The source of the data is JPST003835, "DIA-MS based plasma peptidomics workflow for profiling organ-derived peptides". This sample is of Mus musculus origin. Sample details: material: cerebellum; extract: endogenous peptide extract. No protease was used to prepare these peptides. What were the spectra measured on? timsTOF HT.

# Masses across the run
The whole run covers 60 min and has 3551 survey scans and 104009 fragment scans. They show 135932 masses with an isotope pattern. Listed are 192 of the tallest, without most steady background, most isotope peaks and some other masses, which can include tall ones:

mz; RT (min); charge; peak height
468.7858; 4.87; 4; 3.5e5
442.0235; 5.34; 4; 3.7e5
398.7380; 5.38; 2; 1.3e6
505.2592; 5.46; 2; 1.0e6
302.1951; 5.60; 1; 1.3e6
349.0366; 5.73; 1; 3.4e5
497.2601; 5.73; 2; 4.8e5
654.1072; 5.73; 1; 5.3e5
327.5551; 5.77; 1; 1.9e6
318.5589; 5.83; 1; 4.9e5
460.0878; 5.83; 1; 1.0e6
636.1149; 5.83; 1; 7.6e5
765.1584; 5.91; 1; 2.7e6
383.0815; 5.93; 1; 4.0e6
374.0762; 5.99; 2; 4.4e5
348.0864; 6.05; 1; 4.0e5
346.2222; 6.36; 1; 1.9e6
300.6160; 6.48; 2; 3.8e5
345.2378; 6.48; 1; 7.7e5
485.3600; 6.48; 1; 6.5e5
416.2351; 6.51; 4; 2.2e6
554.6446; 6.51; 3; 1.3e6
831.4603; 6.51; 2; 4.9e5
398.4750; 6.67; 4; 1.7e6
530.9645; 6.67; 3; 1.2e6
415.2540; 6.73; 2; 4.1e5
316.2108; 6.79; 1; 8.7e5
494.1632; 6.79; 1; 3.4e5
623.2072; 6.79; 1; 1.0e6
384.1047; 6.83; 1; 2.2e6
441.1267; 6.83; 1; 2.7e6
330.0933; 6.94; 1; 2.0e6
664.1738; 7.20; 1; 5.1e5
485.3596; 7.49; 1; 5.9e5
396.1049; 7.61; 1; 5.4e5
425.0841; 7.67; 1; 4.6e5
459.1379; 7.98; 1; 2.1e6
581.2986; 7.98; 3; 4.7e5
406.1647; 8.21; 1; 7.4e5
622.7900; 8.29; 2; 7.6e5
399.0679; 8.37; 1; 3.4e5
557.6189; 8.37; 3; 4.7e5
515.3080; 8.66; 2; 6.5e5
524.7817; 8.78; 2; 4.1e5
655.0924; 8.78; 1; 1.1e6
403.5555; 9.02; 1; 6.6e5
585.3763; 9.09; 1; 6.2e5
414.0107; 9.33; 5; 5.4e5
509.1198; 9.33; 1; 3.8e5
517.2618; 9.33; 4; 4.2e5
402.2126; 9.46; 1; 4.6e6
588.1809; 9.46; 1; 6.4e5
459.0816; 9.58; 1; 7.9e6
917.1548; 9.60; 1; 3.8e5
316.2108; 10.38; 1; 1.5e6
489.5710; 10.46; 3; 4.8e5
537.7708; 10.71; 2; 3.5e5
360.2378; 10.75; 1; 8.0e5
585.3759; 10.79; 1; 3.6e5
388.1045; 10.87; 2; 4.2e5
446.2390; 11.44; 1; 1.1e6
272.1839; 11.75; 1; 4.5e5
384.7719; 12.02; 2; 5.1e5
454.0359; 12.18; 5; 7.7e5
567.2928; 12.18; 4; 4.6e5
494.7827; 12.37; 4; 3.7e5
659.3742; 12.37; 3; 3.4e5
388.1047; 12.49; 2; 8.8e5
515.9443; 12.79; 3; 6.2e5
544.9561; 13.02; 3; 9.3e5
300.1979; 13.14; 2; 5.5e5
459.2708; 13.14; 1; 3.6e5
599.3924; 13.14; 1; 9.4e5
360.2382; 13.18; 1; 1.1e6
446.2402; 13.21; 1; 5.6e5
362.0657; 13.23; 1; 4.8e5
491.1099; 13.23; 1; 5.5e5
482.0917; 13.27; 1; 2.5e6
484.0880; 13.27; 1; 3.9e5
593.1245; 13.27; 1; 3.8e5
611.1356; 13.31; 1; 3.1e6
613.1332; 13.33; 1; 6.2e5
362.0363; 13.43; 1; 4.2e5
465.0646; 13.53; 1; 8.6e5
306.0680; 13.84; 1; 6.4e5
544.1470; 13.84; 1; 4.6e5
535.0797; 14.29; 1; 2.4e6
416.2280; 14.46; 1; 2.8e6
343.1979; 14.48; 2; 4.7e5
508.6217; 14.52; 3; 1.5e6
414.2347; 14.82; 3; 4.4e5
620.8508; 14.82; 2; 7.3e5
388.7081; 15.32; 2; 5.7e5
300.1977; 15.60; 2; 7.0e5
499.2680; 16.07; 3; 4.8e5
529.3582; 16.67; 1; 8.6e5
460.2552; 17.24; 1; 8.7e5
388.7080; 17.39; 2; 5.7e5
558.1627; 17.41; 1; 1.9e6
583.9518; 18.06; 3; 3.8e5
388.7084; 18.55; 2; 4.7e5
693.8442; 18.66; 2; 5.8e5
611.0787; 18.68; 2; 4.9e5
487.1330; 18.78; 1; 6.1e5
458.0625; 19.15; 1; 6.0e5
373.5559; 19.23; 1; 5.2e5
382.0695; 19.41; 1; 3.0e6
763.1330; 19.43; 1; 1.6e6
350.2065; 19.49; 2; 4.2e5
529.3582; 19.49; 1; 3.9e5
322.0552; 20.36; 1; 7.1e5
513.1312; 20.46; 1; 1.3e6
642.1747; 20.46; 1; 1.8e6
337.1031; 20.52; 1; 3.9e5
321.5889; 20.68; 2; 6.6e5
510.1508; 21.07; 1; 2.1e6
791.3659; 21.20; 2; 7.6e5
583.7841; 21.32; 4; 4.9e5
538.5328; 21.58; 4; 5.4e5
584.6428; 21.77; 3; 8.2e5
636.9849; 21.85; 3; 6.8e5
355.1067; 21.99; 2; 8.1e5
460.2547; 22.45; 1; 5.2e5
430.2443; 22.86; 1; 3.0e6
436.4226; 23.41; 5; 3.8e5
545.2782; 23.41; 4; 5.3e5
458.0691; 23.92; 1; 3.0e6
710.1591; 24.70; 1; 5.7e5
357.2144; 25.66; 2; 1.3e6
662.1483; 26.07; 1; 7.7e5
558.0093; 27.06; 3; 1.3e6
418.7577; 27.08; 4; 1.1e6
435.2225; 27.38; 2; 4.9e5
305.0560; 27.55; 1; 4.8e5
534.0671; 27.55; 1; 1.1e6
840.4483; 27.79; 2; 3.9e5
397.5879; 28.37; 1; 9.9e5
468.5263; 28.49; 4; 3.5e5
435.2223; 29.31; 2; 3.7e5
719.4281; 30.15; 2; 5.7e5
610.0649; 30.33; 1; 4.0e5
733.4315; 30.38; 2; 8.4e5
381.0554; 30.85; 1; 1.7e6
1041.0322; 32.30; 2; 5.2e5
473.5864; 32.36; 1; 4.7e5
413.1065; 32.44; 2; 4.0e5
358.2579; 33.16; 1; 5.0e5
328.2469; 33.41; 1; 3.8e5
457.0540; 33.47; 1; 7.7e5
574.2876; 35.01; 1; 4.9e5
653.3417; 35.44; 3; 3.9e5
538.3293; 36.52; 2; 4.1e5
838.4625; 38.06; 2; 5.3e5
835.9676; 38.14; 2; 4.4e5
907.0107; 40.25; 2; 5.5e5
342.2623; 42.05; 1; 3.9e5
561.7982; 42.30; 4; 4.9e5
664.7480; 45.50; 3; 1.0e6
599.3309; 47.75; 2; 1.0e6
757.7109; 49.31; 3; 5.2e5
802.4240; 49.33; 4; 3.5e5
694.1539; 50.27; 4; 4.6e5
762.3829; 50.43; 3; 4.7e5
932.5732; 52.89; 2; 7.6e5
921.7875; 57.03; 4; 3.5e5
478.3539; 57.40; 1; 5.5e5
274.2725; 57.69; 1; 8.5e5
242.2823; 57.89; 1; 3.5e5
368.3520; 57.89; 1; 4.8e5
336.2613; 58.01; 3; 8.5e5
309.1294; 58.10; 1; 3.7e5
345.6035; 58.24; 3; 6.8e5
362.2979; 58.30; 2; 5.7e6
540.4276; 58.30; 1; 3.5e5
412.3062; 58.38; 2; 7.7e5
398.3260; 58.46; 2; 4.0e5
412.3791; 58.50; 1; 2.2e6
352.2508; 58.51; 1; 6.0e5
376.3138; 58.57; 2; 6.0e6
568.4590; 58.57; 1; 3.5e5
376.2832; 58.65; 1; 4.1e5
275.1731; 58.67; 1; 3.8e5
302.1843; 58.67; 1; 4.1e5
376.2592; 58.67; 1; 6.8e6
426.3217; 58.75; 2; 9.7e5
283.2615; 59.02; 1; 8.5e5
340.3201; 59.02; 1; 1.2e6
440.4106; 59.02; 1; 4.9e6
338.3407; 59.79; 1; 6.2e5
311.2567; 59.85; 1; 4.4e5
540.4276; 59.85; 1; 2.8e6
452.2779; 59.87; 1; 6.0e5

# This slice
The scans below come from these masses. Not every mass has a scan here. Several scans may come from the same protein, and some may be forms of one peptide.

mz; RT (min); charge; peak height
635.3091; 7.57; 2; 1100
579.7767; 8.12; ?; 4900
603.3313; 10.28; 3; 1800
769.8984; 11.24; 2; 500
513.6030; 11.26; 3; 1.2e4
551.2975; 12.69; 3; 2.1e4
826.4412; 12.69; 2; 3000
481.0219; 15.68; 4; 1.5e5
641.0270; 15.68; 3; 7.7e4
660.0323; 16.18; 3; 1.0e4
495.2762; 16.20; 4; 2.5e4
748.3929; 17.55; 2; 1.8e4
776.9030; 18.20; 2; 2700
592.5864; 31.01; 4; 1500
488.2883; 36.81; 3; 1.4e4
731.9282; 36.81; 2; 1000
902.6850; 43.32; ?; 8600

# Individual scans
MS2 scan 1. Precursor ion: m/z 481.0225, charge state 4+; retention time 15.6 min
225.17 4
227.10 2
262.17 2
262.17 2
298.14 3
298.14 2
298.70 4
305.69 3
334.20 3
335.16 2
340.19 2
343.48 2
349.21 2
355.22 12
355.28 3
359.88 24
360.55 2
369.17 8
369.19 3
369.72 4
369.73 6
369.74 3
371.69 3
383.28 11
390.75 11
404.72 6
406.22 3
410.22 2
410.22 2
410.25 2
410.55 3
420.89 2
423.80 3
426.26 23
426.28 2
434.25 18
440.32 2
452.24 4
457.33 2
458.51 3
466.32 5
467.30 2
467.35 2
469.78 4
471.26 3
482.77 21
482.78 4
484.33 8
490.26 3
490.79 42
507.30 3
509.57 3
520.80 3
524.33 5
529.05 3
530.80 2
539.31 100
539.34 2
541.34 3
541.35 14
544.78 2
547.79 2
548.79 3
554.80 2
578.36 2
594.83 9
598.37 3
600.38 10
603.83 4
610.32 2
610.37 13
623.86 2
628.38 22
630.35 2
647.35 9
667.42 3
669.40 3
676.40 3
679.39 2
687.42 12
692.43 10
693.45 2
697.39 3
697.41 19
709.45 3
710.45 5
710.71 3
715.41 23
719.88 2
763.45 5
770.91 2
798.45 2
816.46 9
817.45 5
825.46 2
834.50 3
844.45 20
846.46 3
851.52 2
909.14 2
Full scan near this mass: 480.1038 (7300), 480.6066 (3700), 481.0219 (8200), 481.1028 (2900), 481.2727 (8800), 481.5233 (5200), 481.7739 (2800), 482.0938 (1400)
Peak labels: 262.17 (b5-H2O++) | 298.14 (internal-PEA) | 305.69 (b6-H2O++) | 349.21 (b7-H2O++) | 355.22 (y6++) | 355.28 (a3+) | 359.88 (y10+++) | 369.17 (internal-PEAA) | 383.28 (b3+) | 390.75 (y7++) | 426.26 (y8++) | 466.32 (b4-H2O+) | 467.30 (b4-NH3+) | 471.26 (b9++) | 490.79 (y9++) | 524.33 (y4-NH3+) | 530.80 (y10-NH3++) | 539.31 (y10++) | 541.35 (b5+) | 578.36 (internal-PAPRR) | 594.83 (y11-H2O++) | 600.38 (a6+) | 603.83 (y11++) | 610.37 (b6-H2O+) | 628.38 (b6+) | 647.35 (y12++) | 687.42 (a7+) | 692.43 (y6-NH3+) | 697.41 (b7-H2O+) | 709.45 (y6+) | 715.41 (b7+) | 763.45 (y7-NH3+) | 816.46 (a8+) | 834.50 (y8-NH3+) | 844.45 (b8+) | 851.52 (y8+)
Putative peptide: RILTGSSEPEAAPAPRRL
Estimated confidence: 99%
From: ProSAAS (Pcsk1n, Q9QXV0)

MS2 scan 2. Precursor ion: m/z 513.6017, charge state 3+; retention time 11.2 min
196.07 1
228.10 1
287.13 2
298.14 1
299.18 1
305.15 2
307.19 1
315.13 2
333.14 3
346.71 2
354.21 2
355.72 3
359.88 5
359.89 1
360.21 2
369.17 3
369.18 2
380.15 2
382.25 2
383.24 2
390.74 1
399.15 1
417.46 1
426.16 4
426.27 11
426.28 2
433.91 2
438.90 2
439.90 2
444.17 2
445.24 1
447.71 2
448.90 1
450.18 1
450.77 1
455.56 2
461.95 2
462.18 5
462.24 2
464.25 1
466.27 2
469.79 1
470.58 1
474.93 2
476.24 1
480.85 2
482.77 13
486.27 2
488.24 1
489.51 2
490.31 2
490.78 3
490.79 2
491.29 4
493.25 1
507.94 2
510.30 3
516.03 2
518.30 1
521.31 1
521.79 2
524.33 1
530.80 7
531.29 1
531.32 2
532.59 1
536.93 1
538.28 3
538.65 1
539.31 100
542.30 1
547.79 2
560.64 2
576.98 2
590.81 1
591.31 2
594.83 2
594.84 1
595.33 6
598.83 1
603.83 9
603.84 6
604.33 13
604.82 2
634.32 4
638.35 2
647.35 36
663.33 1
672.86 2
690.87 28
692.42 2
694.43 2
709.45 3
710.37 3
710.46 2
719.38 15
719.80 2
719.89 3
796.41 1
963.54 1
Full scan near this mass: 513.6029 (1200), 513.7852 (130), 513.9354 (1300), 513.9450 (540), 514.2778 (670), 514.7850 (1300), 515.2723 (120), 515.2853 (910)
Compared with scan 1, this peptide measures about 382.28 Da lighter. Shared peaks include scan 1's y6+, y7++, y8++, y9++, y10++, y11++ and y12++. Shifted by that mass: scan 1's b7+ to 333.14 (b4+ here), b8+ to 462.18 (b5+ here).
Peak labels: 228.10 (b3-H2O+) | 298.14 (internal-PEA) | 305.15 (a4+) | 315.13 (b4-H2O+) | 333.14 (b4+) | 346.71 (y6-NH3++) | 369.18 (internal-PEAA) | 390.74 (y7++) | 426.27 (y8++) | 444.17 (b5-H2O+) | 462.18 (b5+) | 490.79 (y9++) | 524.33 (y4-NH3+) | 530.80 (y10-NH3++) | 539.31 (y10++) | 594.83 (y11-H2O++) | 595.33 (y11-NH3++) | 603.83 (y11++) | 604.33 (y11++ isotope) | 638.35 (y12-H2O++) | 647.35 (y12++) | 690.87 (y13++) | 692.42 (y6-NH3+) | 709.45 (y6+) | 710.37 (y14-H2O++) | 719.38 (y14++) | 963.54 (y9-NH3+)
Putative peptide: TGSSEPEAAPAPRRL
Estimated confidence: 99%
From: ProSAAS (Pcsk1n, Q9QXV0)

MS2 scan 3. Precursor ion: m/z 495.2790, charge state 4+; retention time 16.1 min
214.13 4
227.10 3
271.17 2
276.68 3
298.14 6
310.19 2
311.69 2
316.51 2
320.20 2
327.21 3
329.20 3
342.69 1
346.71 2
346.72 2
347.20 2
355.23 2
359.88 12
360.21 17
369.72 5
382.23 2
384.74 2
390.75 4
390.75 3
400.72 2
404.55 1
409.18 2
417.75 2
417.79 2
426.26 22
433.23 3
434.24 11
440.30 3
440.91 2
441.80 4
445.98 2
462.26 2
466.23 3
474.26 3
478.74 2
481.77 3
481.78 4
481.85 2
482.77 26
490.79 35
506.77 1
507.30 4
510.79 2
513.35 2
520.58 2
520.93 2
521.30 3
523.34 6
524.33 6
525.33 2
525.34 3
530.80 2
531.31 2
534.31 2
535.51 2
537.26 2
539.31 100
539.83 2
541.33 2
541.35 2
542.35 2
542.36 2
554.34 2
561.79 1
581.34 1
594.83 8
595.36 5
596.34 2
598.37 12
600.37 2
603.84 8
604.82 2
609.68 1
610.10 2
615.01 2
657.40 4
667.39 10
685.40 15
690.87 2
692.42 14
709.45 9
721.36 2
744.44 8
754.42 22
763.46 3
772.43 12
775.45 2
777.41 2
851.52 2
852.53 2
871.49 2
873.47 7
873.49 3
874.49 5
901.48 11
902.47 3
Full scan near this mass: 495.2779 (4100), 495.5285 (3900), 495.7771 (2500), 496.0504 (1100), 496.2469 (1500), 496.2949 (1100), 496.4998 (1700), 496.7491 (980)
Compared with scan 1, this peptide measures about 57.03 Da heavier. Shared peaks include scan 1's y6++, y7++, y8+, y8++, y9++, y10++, y10+++ and y11++. Moved by the same mass: that scan's b3+ to 440.30 (b4+ here), b5+ to 598.37 (b6+ here), b6+ to 685.40 (b7+ here), b7+ to 772.43 (b8+ here), b8+ to 901.48 (b9+ here).
Peak labels: 214.13 (b2+) | 271.17 (b5++) | 298.14 (internal-PEA) | 310.19 (b3-NH3+) | 327.21 (b3+) | 346.71 (y6-NH3++) | 355.23 (y6++) | 359.88 (y10+++) | 382.23 (y7-NH3++) | 390.75 (y7++) | 417.75 (y8-NH3++) | 426.26 (y8++) | 440.30 (b4+) | 466.23 (internal-PEAAP) | 481.78 (y9-H2O++) | 490.79 (y9++) | 513.35 (a5+) | 523.34 (b5-H2O+) | 524.33 (y4-NH3+) | 530.80 (y10-NH3++) | 537.26 (internal-PEAAPA) | 539.31 (y10++) | 541.35 (b5+) | 581.34 (b6-NH3+) | 594.83 (y11-H2O++) | 595.36 (y5-NH3+) | 598.37 (b6+) | 603.84 (y11++) | 657.40 (a7+) | 667.39 (b7-H2O+) | 685.40 (b7+) | 690.87 (y13++) | 692.42 (y6-NH3+) | 709.45 (y6+) | 744.44 (a8+) | 754.42 (b8-H2O+) | 763.46 (y7-NH3+) | 772.43 (b8+) | 851.52 (y8+) | 901.48 (b9+)
Putative peptide: GRILTGSSEPEAAPAPRRL
Estimated confidence: 99%
From: ProSAAS (Pcsk1n, Q9QXV0)

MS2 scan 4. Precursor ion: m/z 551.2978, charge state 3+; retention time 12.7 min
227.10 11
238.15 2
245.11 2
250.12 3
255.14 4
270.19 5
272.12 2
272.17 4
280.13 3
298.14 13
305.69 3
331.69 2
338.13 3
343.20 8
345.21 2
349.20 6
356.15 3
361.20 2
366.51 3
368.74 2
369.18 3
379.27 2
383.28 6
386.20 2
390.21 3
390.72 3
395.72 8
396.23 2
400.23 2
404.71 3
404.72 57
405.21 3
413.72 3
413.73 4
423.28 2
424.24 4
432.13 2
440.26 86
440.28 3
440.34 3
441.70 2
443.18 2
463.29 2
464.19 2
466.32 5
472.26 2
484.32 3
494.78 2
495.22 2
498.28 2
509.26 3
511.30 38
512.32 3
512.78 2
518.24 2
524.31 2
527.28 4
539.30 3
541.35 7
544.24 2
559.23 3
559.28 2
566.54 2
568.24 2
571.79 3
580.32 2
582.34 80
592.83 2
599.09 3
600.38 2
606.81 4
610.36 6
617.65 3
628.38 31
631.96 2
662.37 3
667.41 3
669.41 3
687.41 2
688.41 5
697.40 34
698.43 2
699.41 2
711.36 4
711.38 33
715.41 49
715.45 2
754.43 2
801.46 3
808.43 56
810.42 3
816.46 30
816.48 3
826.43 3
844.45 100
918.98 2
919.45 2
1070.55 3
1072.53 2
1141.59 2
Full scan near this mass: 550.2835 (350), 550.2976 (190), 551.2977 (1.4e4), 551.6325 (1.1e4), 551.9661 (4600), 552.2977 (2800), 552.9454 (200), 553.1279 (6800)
Compared with scan 1, this peptide measures about 269.19 Da lighter. The peaks in common include that scan's b3+, b5+, b6+, b7+ and b8+. Moved by the same mass, divided by the ion's charge: that scan's y6+ to 440.26 (y4+ here), y8+ to 582.34 (y6+ here), y10++ to 404.72 (y8++ here).
Peak labels: 227.10 (internal-EP) | 255.14 (y2-NH3+) | 270.19 (b2+) | 272.17 (y2+) | 298.14 (internal-PEA) | 305.69 (b6-H2O++) | 338.13 (internal-EPE-H2O) | 349.20 (b7-H2O++) | 356.15 (internal-EPE) | 383.28 (b3+) | 395.72 (y8-H2O++) | 404.72 (y8++) | 413.72 (b8-H2O++) | 440.26 (y4+) | 443.18 (internal-SEPE) | 466.32 (b4-H2O+) | 484.32 (b4+) | 511.30 (y5+) | 524.31 (b5-NH3+) | 541.35 (b5+) | 582.34 (y6+) | 600.38 (a6+) | 606.81 (b12++) | 610.36 (b6-H2O+) | 628.38 (b6+) | 687.41 (a7+) | 697.40 (b7-H2O+) | 711.38 (y7+) | 715.41 (b7+) | 808.43 (y8+) | 816.46 (a8+) | 826.43 (b8-H2O+) | 844.45 (b8+) | 1070.55 (b10+) | 1141.59 (b11+)
Putative peptide: RILTGSSEPEAAPAPR
Estimated confidence: 99%
From: ProSAAS (Pcsk1n, Q9QXV0)

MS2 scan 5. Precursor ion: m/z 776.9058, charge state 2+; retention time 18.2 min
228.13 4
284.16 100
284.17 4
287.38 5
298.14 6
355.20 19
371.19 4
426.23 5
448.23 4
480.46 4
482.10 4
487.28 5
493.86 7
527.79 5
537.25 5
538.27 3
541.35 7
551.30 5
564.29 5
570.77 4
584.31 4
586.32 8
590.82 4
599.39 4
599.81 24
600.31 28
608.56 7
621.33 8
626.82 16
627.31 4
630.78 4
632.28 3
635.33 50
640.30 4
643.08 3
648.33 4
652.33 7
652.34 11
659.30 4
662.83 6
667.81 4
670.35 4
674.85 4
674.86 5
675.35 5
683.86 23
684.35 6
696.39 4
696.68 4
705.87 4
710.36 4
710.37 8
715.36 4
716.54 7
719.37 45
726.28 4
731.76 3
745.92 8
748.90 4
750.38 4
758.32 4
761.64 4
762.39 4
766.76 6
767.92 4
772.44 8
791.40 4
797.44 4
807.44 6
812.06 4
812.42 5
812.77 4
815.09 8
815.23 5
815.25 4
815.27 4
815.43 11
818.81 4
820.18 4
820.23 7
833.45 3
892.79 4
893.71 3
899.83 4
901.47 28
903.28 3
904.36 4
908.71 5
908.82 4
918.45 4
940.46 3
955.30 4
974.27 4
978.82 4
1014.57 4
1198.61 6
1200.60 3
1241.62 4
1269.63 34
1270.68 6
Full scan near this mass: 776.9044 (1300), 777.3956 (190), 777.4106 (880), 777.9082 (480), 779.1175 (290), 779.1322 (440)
Against scan 3, the neutral mass is about 425.29 Da lighter. Recurring here: that scan's b5+, b8+ and b9+. Moved by the same mass: scan 3's y6+ to 284.16 (y3+ here), y8+ to 426.23 (y5+ here).
Peak labels: 284.16 (y3+) | 298.14 (internal-PEA) | 355.20 (y4+) | 426.23 (y5+) | 541.35 (b5+) | 564.29 (b11++) | 599.81 (b12++) | 600.31 (b12++ isotope) | 626.82 (b13-NH3++) | 635.33 (b13++) | 652.33 (y7+) | 674.85 (b14-H2O++) | 675.35 (b14-H2O++ isotope) | 683.86 (b14++) | 710.36 (b15-H2O++) | 719.37 (b15++) | 772.44 (b8+) | 901.47 (b9+) | 1198.61 (b12+) | 1269.63 (b13+)
Putative peptide: GRILTGSSEPEAAPAP
Estimated confidence: 99%
From: ProSAAS (Pcsk1n, Q9QXV0)

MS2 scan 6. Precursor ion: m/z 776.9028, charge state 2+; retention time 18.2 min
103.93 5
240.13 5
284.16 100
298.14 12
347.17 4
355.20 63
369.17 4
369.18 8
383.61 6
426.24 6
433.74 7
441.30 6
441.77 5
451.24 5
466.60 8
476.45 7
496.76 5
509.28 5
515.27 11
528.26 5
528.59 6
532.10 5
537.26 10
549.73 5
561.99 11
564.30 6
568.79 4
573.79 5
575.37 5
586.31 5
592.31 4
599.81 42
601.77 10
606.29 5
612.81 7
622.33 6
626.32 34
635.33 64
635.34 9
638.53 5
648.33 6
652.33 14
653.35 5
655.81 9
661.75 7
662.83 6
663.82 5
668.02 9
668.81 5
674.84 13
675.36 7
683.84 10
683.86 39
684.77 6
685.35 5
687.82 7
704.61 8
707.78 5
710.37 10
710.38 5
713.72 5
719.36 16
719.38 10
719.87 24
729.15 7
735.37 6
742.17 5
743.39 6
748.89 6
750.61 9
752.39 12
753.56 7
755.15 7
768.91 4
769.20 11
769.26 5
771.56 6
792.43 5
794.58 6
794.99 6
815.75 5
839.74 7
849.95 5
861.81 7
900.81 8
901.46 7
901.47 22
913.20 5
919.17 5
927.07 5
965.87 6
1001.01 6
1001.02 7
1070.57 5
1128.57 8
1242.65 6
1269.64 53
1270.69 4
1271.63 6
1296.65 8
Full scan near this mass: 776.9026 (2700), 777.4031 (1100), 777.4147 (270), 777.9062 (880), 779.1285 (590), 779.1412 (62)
The same precursor as scan 5 and at about the same time. Recurring here: that scan's b13+, b13++, b14++, b15++, y3+, y4+, y5+ and y7+.
Peak labels: 240.13 (internal-AAP) | 284.16 (y3+) | 298.14 (internal-PEA) | 355.20 (y4+) | 426.24 (y5+) | 451.24 (b9++) | 537.26 (y6-H2O+) | 564.30 (b11++) | 599.81 (b12++) | 626.32 (b13-H2O++) | 635.33 (b13++) | 652.33 (y7+) | 674.84 (b14-H2O++) | 683.86 (b14++) | 710.37 (b15-H2O++) | 719.38 (b15++) | 901.47 (b9+) | 1269.64 (b13+)
Putative peptide: GRILTGSSEPEAAPAP
Estimated confidence: 90%
From: ProSAAS (Pcsk1n, Q9QXV0)

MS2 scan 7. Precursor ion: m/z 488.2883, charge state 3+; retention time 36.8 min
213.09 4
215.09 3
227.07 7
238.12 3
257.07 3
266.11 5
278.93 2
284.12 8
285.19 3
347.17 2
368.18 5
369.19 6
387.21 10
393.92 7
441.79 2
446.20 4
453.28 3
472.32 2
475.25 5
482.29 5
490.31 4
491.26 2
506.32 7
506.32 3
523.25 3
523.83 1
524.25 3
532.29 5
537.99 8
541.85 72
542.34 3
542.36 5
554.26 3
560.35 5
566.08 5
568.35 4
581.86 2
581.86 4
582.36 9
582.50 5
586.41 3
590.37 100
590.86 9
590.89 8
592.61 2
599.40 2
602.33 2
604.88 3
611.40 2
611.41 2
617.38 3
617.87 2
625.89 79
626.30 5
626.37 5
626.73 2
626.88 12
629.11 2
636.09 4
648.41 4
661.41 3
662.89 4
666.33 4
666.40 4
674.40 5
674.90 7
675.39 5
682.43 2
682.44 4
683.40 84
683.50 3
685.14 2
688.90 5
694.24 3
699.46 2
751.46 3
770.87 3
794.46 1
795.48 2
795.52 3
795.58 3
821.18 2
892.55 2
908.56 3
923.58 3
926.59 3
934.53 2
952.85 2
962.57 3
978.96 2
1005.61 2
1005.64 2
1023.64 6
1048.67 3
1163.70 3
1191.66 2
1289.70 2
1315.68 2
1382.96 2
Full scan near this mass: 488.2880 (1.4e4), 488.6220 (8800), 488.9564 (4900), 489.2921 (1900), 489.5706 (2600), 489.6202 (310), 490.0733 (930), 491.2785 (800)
Peak labels: 213.09 (b2+) | 266.11 (b3-H2O+) | 284.12 (b3+) | 393.92 (y11+++) | 472.32 (y4+) | 482.29 (p-H2O+++) | 506.32 (y9++) | 523.25 (b6+) | 541.85 (y10++) | 581.86 (y11-NH3++) | 590.37 (y11++) | 611.40 (y5-NH3+) | 617.38 (y12-NH3++) | 625.89 (y12++) | 674.40 (y13-H2O++) | 674.90 (y13-H2O++ isotope) | 682.44 (y6-NH3+) | 683.40 (y13++) | 699.46 (y6+) | 795.52 (y7-NH3+) | 923.58 (y8-NH3+)
Putative peptide: PDAPAAQLARALLR
Estimated confidence: 99%
From: ProSAAS (Pcsk1n, Q9QXV0)

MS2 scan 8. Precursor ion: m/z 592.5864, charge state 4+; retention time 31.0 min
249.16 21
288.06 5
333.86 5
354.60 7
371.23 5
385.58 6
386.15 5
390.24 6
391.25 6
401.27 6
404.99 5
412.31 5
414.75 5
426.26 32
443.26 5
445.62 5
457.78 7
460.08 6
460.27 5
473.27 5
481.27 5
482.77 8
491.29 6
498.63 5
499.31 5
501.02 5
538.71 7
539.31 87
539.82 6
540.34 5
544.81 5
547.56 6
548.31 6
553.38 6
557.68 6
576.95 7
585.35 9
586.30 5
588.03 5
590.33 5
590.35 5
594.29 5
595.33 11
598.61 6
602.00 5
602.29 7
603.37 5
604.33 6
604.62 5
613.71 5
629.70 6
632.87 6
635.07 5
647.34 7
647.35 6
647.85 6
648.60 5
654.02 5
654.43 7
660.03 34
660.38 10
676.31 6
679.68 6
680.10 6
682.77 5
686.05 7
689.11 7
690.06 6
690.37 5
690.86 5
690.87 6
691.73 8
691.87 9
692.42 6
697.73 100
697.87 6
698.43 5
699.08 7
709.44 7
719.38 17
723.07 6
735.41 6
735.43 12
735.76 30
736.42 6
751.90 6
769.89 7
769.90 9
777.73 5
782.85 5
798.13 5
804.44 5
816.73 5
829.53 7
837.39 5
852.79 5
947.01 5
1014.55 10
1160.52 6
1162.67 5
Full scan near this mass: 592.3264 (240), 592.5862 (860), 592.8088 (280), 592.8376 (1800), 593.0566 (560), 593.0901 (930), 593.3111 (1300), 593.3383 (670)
Relative to scan 3, this peptide measures about 389.23 Da heavier. Shared peaks include that scan's y6+, y8++, y10++ and y13++. Shifted by that mass: scan 3's b2+ to 603.37 (b5+ here), b4+ to 829.53 (b7+ here).
Peak labels: 249.16 (a2+) | 390.24 (b3+) | 426.26 (y8++) | 539.31 (y10++) | 585.35 (b5-H2O+) | 595.33 (y11-NH3++) | 603.37 (b5+) | 647.35 (y12++) | 647.85 (y12++ isotope) | 660.03 (y19+++) | 690.86 (y13++) | 692.42 (y6-NH3+) | 697.73 (y20+++) | 698.43 (b6-H2O+) | 709.44 (y6+) | 719.38 (y14++) | 735.43 (y21+++) | 735.76 (y21+++ isotope) | 769.90 (y15++) | 829.53 (b7+)
Putative peptide: YLLGRILTGSSEPEAAPAPRRL
Estimated confidence: 99%
From: ProSAAS (Pcsk1n, Q9QXV0)

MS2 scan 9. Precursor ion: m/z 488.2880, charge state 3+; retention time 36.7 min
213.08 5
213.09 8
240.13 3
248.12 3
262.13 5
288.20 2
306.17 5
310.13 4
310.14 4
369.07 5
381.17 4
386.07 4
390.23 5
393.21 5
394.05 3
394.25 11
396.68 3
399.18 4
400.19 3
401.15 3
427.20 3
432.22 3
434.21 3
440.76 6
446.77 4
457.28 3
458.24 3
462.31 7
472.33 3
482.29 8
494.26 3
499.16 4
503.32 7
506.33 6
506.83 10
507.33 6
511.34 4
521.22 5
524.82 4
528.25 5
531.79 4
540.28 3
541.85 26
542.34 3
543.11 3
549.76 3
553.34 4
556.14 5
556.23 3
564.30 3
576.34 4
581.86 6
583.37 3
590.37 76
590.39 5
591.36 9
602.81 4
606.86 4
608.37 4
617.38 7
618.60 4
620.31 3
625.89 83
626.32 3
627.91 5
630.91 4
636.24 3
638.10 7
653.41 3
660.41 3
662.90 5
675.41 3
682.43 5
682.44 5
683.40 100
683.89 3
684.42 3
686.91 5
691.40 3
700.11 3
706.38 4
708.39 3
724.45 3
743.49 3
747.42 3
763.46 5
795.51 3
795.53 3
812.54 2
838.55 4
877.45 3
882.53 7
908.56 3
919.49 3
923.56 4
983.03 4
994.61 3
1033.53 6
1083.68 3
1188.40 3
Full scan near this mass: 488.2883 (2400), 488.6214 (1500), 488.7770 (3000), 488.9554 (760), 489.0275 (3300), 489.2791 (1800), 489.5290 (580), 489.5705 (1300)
Same precursor as scan 7 and at about the same time. The peaks in common include that scan's b2+, y4+, y9++, y10++, y11++, y12++ and y13++.
Peak labels: 213.09 (b2+) | 288.20 (y2+) | 381.17 (b4+) | 434.21 (b5-H2O+) | 472.33 (y4+) | 482.29 (p-H2O+++) | 506.33 (y9++) | 531.79 (b11++) | 541.85 (y10++) | 581.86 (y11-NH3++) | 590.37 (y11++) | 617.38 (y12-NH3++) | 625.89 (y12++) | 682.43 (y6-NH3+) | 683.40 (y13++) | 795.51 (y7-NH3+) | 812.54 (y7+) | 923.56 (y8-NH3+) | 994.61 (y9-NH3+)
Putative peptide: PDAPAAQLARALLR
Estimated confidence: 99%
From: ProSAAS (Pcsk1n, Q9QXV0)

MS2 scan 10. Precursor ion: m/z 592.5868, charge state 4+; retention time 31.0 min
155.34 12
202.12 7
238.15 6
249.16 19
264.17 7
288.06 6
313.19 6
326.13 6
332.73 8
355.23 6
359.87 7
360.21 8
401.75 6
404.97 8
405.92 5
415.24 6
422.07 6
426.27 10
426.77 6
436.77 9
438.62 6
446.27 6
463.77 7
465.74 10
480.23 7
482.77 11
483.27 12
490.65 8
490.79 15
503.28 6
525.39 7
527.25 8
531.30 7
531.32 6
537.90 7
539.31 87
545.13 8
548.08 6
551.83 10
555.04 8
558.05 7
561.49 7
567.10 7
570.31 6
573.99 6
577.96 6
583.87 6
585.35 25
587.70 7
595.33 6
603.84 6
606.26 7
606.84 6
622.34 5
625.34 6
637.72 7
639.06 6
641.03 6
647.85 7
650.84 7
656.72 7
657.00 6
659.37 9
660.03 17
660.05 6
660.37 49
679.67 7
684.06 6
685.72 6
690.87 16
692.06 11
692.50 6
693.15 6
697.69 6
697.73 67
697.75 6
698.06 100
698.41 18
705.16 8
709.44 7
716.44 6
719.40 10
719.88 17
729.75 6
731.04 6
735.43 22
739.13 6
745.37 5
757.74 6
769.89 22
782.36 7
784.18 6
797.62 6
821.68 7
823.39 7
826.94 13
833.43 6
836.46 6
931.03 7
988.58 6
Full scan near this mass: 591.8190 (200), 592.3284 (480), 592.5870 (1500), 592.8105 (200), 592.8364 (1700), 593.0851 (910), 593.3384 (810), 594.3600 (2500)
Same precursor as scan 8 and at about the same time. Shared peaks include scan 8's y6+, y8++, y10++, y13++, y15++, y19+++, y20+++ and y21+++.
Peak labels: 249.16 (a2+) | 355.23 (y6++) | 359.87 (y10+++) | 426.27 (y8++) | 490.79 (y9++) | 539.31 (y10++) | 585.35 (b5-H2O+) | 595.33 (y11-NH3++) | 603.84 (y11++) | 641.03 (y18+++) | 660.03 (y19+++) | 690.87 (y13++) | 697.73 (y20+++) | 698.06 (y20+++ isotope) | 709.44 (y6+) | 716.44 (b6+) | 735.43 (y21+++) | 769.89 (y15++)
Putative peptide: YLLGRILTGSSEPEAAPAPRRL
Estimated confidence: 99%
From: ProSAAS (Pcsk1n, Q9QXV0)

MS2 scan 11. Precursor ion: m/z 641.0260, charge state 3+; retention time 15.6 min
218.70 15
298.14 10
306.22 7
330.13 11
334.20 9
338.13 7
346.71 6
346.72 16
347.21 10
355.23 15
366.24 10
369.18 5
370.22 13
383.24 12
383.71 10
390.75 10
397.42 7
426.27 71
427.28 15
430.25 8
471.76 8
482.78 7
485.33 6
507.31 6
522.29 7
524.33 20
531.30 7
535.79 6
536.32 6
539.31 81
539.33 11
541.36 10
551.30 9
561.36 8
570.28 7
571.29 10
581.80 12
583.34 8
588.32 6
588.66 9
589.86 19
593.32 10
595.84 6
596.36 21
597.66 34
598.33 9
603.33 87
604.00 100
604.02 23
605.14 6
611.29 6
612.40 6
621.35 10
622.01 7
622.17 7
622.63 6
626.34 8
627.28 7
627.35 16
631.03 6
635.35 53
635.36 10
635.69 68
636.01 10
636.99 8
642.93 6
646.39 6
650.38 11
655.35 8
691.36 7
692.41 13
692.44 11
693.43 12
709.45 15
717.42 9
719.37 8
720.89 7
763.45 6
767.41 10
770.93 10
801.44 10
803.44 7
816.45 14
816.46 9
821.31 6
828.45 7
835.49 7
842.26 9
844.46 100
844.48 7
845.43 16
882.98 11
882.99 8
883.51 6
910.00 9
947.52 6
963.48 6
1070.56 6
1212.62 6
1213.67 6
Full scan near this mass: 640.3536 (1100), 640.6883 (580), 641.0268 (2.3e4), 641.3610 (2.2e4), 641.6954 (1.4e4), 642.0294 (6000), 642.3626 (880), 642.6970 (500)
Same neutral mass as scan 1, in a different charge state and at about the same time. The peaks in common include that scan's b8+, y6+, y6++, y7++, y8++ and y10++.
Peak labels: 298.14 (internal-PEA) | 346.71 (y6-NH3++) | 355.23 (y6++) | 366.24 (b3-NH3+) | 390.75 (y7++) | 426.27 (y8++) | 427.28 (y3-NH3+) | 524.33 (y4-NH3+) | 535.79 (b10++) | 539.31 (y10++) | 541.36 (y4+) | 551.30 (y16+++) | 571.29 (b11++) | 612.40 (y5+) | 635.35 (p-NH3+++) | 635.69 (p-NH3+++ isotope) | 655.35 (b13++) | 692.41 (y6-NH3+) | 709.45 (y6+) | 719.37 (y14++) | 763.45 (y7-NH3+) | 816.46 (a8+) | 844.46 (b8+) | 882.98 (y17++) | 1070.56 (b10+) | 1212.62 (b12+)
Putative peptide: RILTGSSEPEAAPAPRRL
Estimated confidence: 90%
From: ProSAAS (Pcsk1n, Q9QXV0)

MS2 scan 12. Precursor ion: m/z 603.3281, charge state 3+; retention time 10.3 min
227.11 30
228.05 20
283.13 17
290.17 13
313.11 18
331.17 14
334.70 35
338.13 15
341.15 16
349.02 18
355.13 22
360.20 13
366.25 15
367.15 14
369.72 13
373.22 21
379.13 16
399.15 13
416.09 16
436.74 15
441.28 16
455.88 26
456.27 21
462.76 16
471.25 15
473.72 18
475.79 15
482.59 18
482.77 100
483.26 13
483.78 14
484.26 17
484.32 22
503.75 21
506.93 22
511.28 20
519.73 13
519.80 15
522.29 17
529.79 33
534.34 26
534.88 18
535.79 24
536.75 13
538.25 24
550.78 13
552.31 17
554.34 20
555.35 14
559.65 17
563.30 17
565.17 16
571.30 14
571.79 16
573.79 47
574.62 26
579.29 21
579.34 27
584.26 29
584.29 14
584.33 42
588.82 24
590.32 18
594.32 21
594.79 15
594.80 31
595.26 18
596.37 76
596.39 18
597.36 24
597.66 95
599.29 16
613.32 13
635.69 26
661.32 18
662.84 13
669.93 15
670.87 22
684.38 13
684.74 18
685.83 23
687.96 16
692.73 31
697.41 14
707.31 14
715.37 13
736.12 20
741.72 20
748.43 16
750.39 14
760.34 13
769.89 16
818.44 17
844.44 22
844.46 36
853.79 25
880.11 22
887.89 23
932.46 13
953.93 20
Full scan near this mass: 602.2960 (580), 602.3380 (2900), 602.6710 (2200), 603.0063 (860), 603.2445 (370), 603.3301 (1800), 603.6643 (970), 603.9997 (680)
Relative to scan 11, this peptide measures about 113.09 Da lighter. Recurring here: that scan's b8+, b10++ and b11++. Shifted by that mass, divided by the ion's charge: that scan's y6+ to 596.37 (y5+ here), y8++ to 369.72 (y7++ here), y10++ to 482.77 (y9++ here), y14++ to 662.84 (y13++ here).
Peak labels: 290.17 (y5-NH3++) | 366.25 (b3-NH3+) | 369.72 (y7++) | 471.25 (b9++) | 482.77 (y9++) | 484.32 (b4+) | 535.79 (b10++) | 571.30 (b11++) | 579.34 (y5-NH3+) | 596.37 (y5+) | 597.66 (p-NH3+++) | 662.84 (y13++) | 697.41 (b7-H2O+) | 769.89 (y15++) | 844.46 (b8+)
Putative peptide: RILTGSSEPEAAPAPRR
Estimated confidence: 90%
From: ProSAAS (Pcsk1n, Q9QXV0)

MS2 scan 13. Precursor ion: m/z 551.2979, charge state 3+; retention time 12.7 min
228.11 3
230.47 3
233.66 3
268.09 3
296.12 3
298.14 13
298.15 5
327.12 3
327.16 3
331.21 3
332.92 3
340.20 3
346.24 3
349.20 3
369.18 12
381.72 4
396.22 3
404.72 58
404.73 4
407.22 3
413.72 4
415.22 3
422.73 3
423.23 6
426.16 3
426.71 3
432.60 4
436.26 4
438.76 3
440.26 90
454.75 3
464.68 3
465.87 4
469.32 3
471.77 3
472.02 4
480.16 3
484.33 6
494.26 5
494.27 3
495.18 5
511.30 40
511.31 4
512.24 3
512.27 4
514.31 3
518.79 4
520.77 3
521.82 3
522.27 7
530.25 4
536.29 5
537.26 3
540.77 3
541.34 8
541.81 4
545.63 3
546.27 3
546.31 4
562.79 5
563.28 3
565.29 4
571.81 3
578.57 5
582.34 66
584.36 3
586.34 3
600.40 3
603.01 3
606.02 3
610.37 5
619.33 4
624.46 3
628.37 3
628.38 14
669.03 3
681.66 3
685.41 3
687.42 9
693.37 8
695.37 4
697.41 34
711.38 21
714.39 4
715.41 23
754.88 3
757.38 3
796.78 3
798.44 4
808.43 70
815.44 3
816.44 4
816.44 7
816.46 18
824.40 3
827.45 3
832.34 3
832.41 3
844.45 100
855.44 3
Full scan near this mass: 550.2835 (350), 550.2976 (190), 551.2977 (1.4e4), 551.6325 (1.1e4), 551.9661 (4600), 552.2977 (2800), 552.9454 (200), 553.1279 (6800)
The same precursor as scan 4 and at about the same time. The peaks in common include scan 4's b7+, b8+, y4+, y5+, y6+, y7+, y8+ and y8++.
Peak labels: 233.66 (b4-H2O++) | 298.14 (internal-PEA) | 349.20 (b7-H2O++) | 369.18 (internal-PEAA) | 404.72 (y8++) | 413.72 (b8-H2O++) | 422.73 (b8++) | 423.23 (y4-NH3+) | 440.26 (y4+) | 484.33 (b4+) | 494.27 (y5-NH3+) | 511.30 (y5+) | 541.34 (b5+) | 545.63 (p-NH3+++) | 562.79 (b11-NH3++) | 582.34 (y6+) | 610.37 (b6-H2O+) | 628.38 (b6+) | 687.42 (a7+) | 693.37 (y7-H2O+) | 697.41 (b7-H2O+) | 711.38 (y7+) | 715.41 (b7+) | 808.43 (y8+) | 816.46 (a8+) | 844.45 (b8+)
Putative peptide: RILTGSSEPEAAPAPR
Estimated confidence: 99%
From: ProSAAS (Pcsk1n, Q9QXV0)

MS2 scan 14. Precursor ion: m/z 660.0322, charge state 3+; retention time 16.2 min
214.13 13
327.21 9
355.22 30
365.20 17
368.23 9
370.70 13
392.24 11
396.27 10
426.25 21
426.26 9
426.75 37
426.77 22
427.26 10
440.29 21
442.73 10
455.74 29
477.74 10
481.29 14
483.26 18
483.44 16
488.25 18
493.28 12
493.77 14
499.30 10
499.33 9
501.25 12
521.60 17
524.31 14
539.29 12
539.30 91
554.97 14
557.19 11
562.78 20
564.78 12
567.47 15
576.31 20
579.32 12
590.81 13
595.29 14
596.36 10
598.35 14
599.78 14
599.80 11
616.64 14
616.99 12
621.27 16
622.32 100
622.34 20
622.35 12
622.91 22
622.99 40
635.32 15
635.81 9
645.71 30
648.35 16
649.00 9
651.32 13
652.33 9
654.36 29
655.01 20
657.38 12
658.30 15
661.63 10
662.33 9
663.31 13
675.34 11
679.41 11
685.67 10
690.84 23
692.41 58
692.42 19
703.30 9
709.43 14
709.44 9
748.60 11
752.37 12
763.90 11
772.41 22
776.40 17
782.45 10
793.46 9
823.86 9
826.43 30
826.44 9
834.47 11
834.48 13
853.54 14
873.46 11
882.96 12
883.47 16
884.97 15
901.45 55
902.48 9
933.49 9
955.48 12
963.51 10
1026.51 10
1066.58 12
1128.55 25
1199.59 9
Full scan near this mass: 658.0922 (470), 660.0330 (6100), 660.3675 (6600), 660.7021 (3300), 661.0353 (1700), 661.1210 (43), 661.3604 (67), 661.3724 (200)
Same neutral mass as scan 3, in a different charge state and at about the same time. Shared peaks include that scan's b2+, b3+, b4+, y6+, y6++, y8++ and y10++.
Peak labels: 214.13 (b2+) | 327.21 (b3+) | 355.22 (y6++) | 426.26 (y8++) | 440.29 (b4+) | 442.73 (b9-NH3++) | 524.31 (b5-NH3+) | 539.30 (y10++) | 590.81 (b12-H2O++) | 598.35 (b6+) | 599.80 (b12++) | 635.32 (b13++) | 654.36 (p-NH3+++) | 675.34 (b14-NH3++) | 692.42 (y6-NH3+) | 709.44 (y6+) | 772.41 (b8+) | 826.44 (y16++) | 834.48 (y8-NH3+) | 882.96 (y17++) | 883.47 (b9-H2O+) | 901.45 (b9+) | 963.51 (y9-NH3+)
Putative peptide: GRILTGSSEPEAAPAPRRL
Estimated confidence: 60%
From: ProSAAS (Pcsk1n, Q9QXV0), if the peptide is right

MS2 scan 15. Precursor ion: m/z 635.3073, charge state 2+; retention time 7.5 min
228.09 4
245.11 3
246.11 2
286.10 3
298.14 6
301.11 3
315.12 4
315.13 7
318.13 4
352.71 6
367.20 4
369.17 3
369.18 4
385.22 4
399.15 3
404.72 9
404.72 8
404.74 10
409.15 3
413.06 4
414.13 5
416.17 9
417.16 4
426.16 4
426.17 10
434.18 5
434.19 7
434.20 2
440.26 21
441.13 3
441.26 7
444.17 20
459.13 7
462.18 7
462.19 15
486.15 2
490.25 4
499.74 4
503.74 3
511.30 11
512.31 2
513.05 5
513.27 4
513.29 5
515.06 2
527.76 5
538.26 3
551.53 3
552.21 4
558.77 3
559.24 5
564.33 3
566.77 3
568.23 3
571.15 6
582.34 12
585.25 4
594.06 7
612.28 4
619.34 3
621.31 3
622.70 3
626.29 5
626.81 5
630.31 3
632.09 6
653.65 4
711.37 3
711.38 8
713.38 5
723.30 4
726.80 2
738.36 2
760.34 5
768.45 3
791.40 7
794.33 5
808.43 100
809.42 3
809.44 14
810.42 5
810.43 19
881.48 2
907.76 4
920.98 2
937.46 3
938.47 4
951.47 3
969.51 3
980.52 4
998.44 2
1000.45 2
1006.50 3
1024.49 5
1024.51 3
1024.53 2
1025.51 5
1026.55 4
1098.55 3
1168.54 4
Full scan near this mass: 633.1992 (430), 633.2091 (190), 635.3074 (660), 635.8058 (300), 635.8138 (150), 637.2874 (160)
Relative to scan 2, the neutral mass is about 269.18 Da lighter. The peaks in common include scan 2's b5+. Shifted by that mass, divided by the ion's charge: that scan's y6+ to 440.26 (y4+ here), y10++ to 404.72 (y8++ here).
Peak labels: 246.11 (b3+) | 298.14 (internal-PEA) | 315.13 (b4-H2O+) | 404.72 (y8++) | 434.19 (a5+) | 440.26 (y4+) | 444.17 (b5-H2O+) | 462.19 (b5+) | 503.74 (y10-H2O++) | 511.30 (y5+) | 559.24 (b6+) | 582.34 (y6+) | 626.29 (p-H2O++) | 711.38 (y7+) | 791.40 (y8-NH3+) | 808.43 (y8+) | 937.46 (y9+) | 998.44 (b11+) | 1006.50 (y10-H2O+) | 1024.51 (y10+) | 1168.54 (y12+)
Putative peptide: TGSSEPEAAPAPR
Estimated confidence: 99%
From: ProSAAS (Pcsk1n, Q9QXV0)

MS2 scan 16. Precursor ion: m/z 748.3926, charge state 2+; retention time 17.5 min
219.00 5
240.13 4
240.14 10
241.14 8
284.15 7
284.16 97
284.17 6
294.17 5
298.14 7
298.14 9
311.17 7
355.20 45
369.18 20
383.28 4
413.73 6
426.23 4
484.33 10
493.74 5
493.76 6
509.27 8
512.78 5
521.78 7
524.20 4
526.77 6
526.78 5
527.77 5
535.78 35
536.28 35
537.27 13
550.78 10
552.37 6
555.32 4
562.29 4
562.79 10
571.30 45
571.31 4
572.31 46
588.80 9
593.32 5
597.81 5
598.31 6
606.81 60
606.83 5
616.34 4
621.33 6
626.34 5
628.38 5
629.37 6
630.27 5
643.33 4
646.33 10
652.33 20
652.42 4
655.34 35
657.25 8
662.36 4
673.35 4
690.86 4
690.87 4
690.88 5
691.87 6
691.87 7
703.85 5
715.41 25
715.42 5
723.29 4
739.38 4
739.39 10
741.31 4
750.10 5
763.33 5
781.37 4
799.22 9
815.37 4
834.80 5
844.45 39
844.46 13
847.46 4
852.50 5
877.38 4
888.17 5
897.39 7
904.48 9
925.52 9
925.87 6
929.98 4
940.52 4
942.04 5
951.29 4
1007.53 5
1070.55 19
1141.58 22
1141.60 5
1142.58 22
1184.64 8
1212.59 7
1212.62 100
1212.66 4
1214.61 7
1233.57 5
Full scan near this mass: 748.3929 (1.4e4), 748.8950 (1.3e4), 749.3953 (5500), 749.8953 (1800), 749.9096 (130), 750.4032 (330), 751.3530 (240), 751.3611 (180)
Against scan 6, this peptide measures about 57.02 Da lighter. Recurring here: that scan's y3+, y4+, y5+ and y7+. Moved by the same mass, divided by the ion's charge: scan 6's b9+ to 844.45 (b8+ here), b11++ to 535.78 (b10++ here), b12++ to 571.30 (b11++ here), b13+ to 1212.62 (b12+ here), b13++ to 606.81 (b12++ here).
Peak labels: 240.14 (internal-AAP) | 284.16 (y3+) | 355.20 (y4+) | 369.18 (internal-PEAA) | 383.28 (b3+) | 413.73 (b8-H2O++) | 426.23 (y5+) | 484.33 (b4+) | 526.77 (b10-H2O++) | 535.78 (b10++) | 536.28 (b10++ isotope) | 537.27 (y6-H2O+) | 562.29 (b11-H2O++) | 562.79 (b11-NH3++) | 571.30 (b11++) | 597.81 (b12-H2O++) | 598.31 (b12-H2O++ isotope) | 606.81 (b12++) | 628.38 (b6+) | 646.33 (b13-H2O++) | 652.33 (y7+) | 655.34 (b13++) | 690.86 (b14++) | 715.41 (b7+) | 739.39 (p-H2O++) | 781.37 (y8+) | 844.45 (b8+) | 1070.55 (b10+) | 1141.58 (b11+) | 1142.58 (b11+ isotope) | 1212.62 (b12+)
Putative peptide: RILTGSSEPEAAPAP
Estimated confidence: 99%
From: ProSAAS (Pcsk1n, Q9QXV0)

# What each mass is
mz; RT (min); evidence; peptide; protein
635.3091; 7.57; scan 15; TGSSEPEAAPAPR; Pcsk1n
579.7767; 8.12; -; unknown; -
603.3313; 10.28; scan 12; RILTGSSEPEAAPAPRR; Pcsk1n
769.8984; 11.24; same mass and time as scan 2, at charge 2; TGSSEPEAAPAPRRL; Pcsk1n
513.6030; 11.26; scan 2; TGSSEPEAAPAPRRL; Pcsk1n
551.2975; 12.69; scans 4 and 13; RILTGSSEPEAAPAPR; Pcsk1n
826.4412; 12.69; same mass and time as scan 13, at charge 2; RILTGSSEPEAAPAPR; Pcsk1n
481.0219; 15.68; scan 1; RILTGSSEPEAAPAPRRL; Pcsk1n
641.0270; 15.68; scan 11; RILTGSSEPEAAPAPRRL; Pcsk1n
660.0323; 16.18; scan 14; GRILTGSSEPEAAPAPRRL (uncertain); Pcsk1n, if the peptide is right
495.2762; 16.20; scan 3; GRILTGSSEPEAAPAPRRL; Pcsk1n
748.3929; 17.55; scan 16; RILTGSSEPEAAPAP; Pcsk1n
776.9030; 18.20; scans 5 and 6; GRILTGSSEPEAAPAP; Pcsk1n
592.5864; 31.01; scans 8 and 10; YLLGRILTGSSEPEAAPAPRRL; Pcsk1n
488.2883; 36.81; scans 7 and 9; PDAPAAQLARALLR; Pcsk1n
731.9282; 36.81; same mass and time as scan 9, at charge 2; PDAPAAQLARALLR; Pcsk1n
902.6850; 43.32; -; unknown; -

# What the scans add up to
- Scans 1, 2, 3, 4, 5, 6, 7, 8, 9, 10, 11, 12, 13, 15 and 16: 10 peptides of ProSAAS (Pcsk1n, Q9QXV0). These scans cover residues 129-142 and 195-216 of its 258 residues. Scan 14 may belong here too.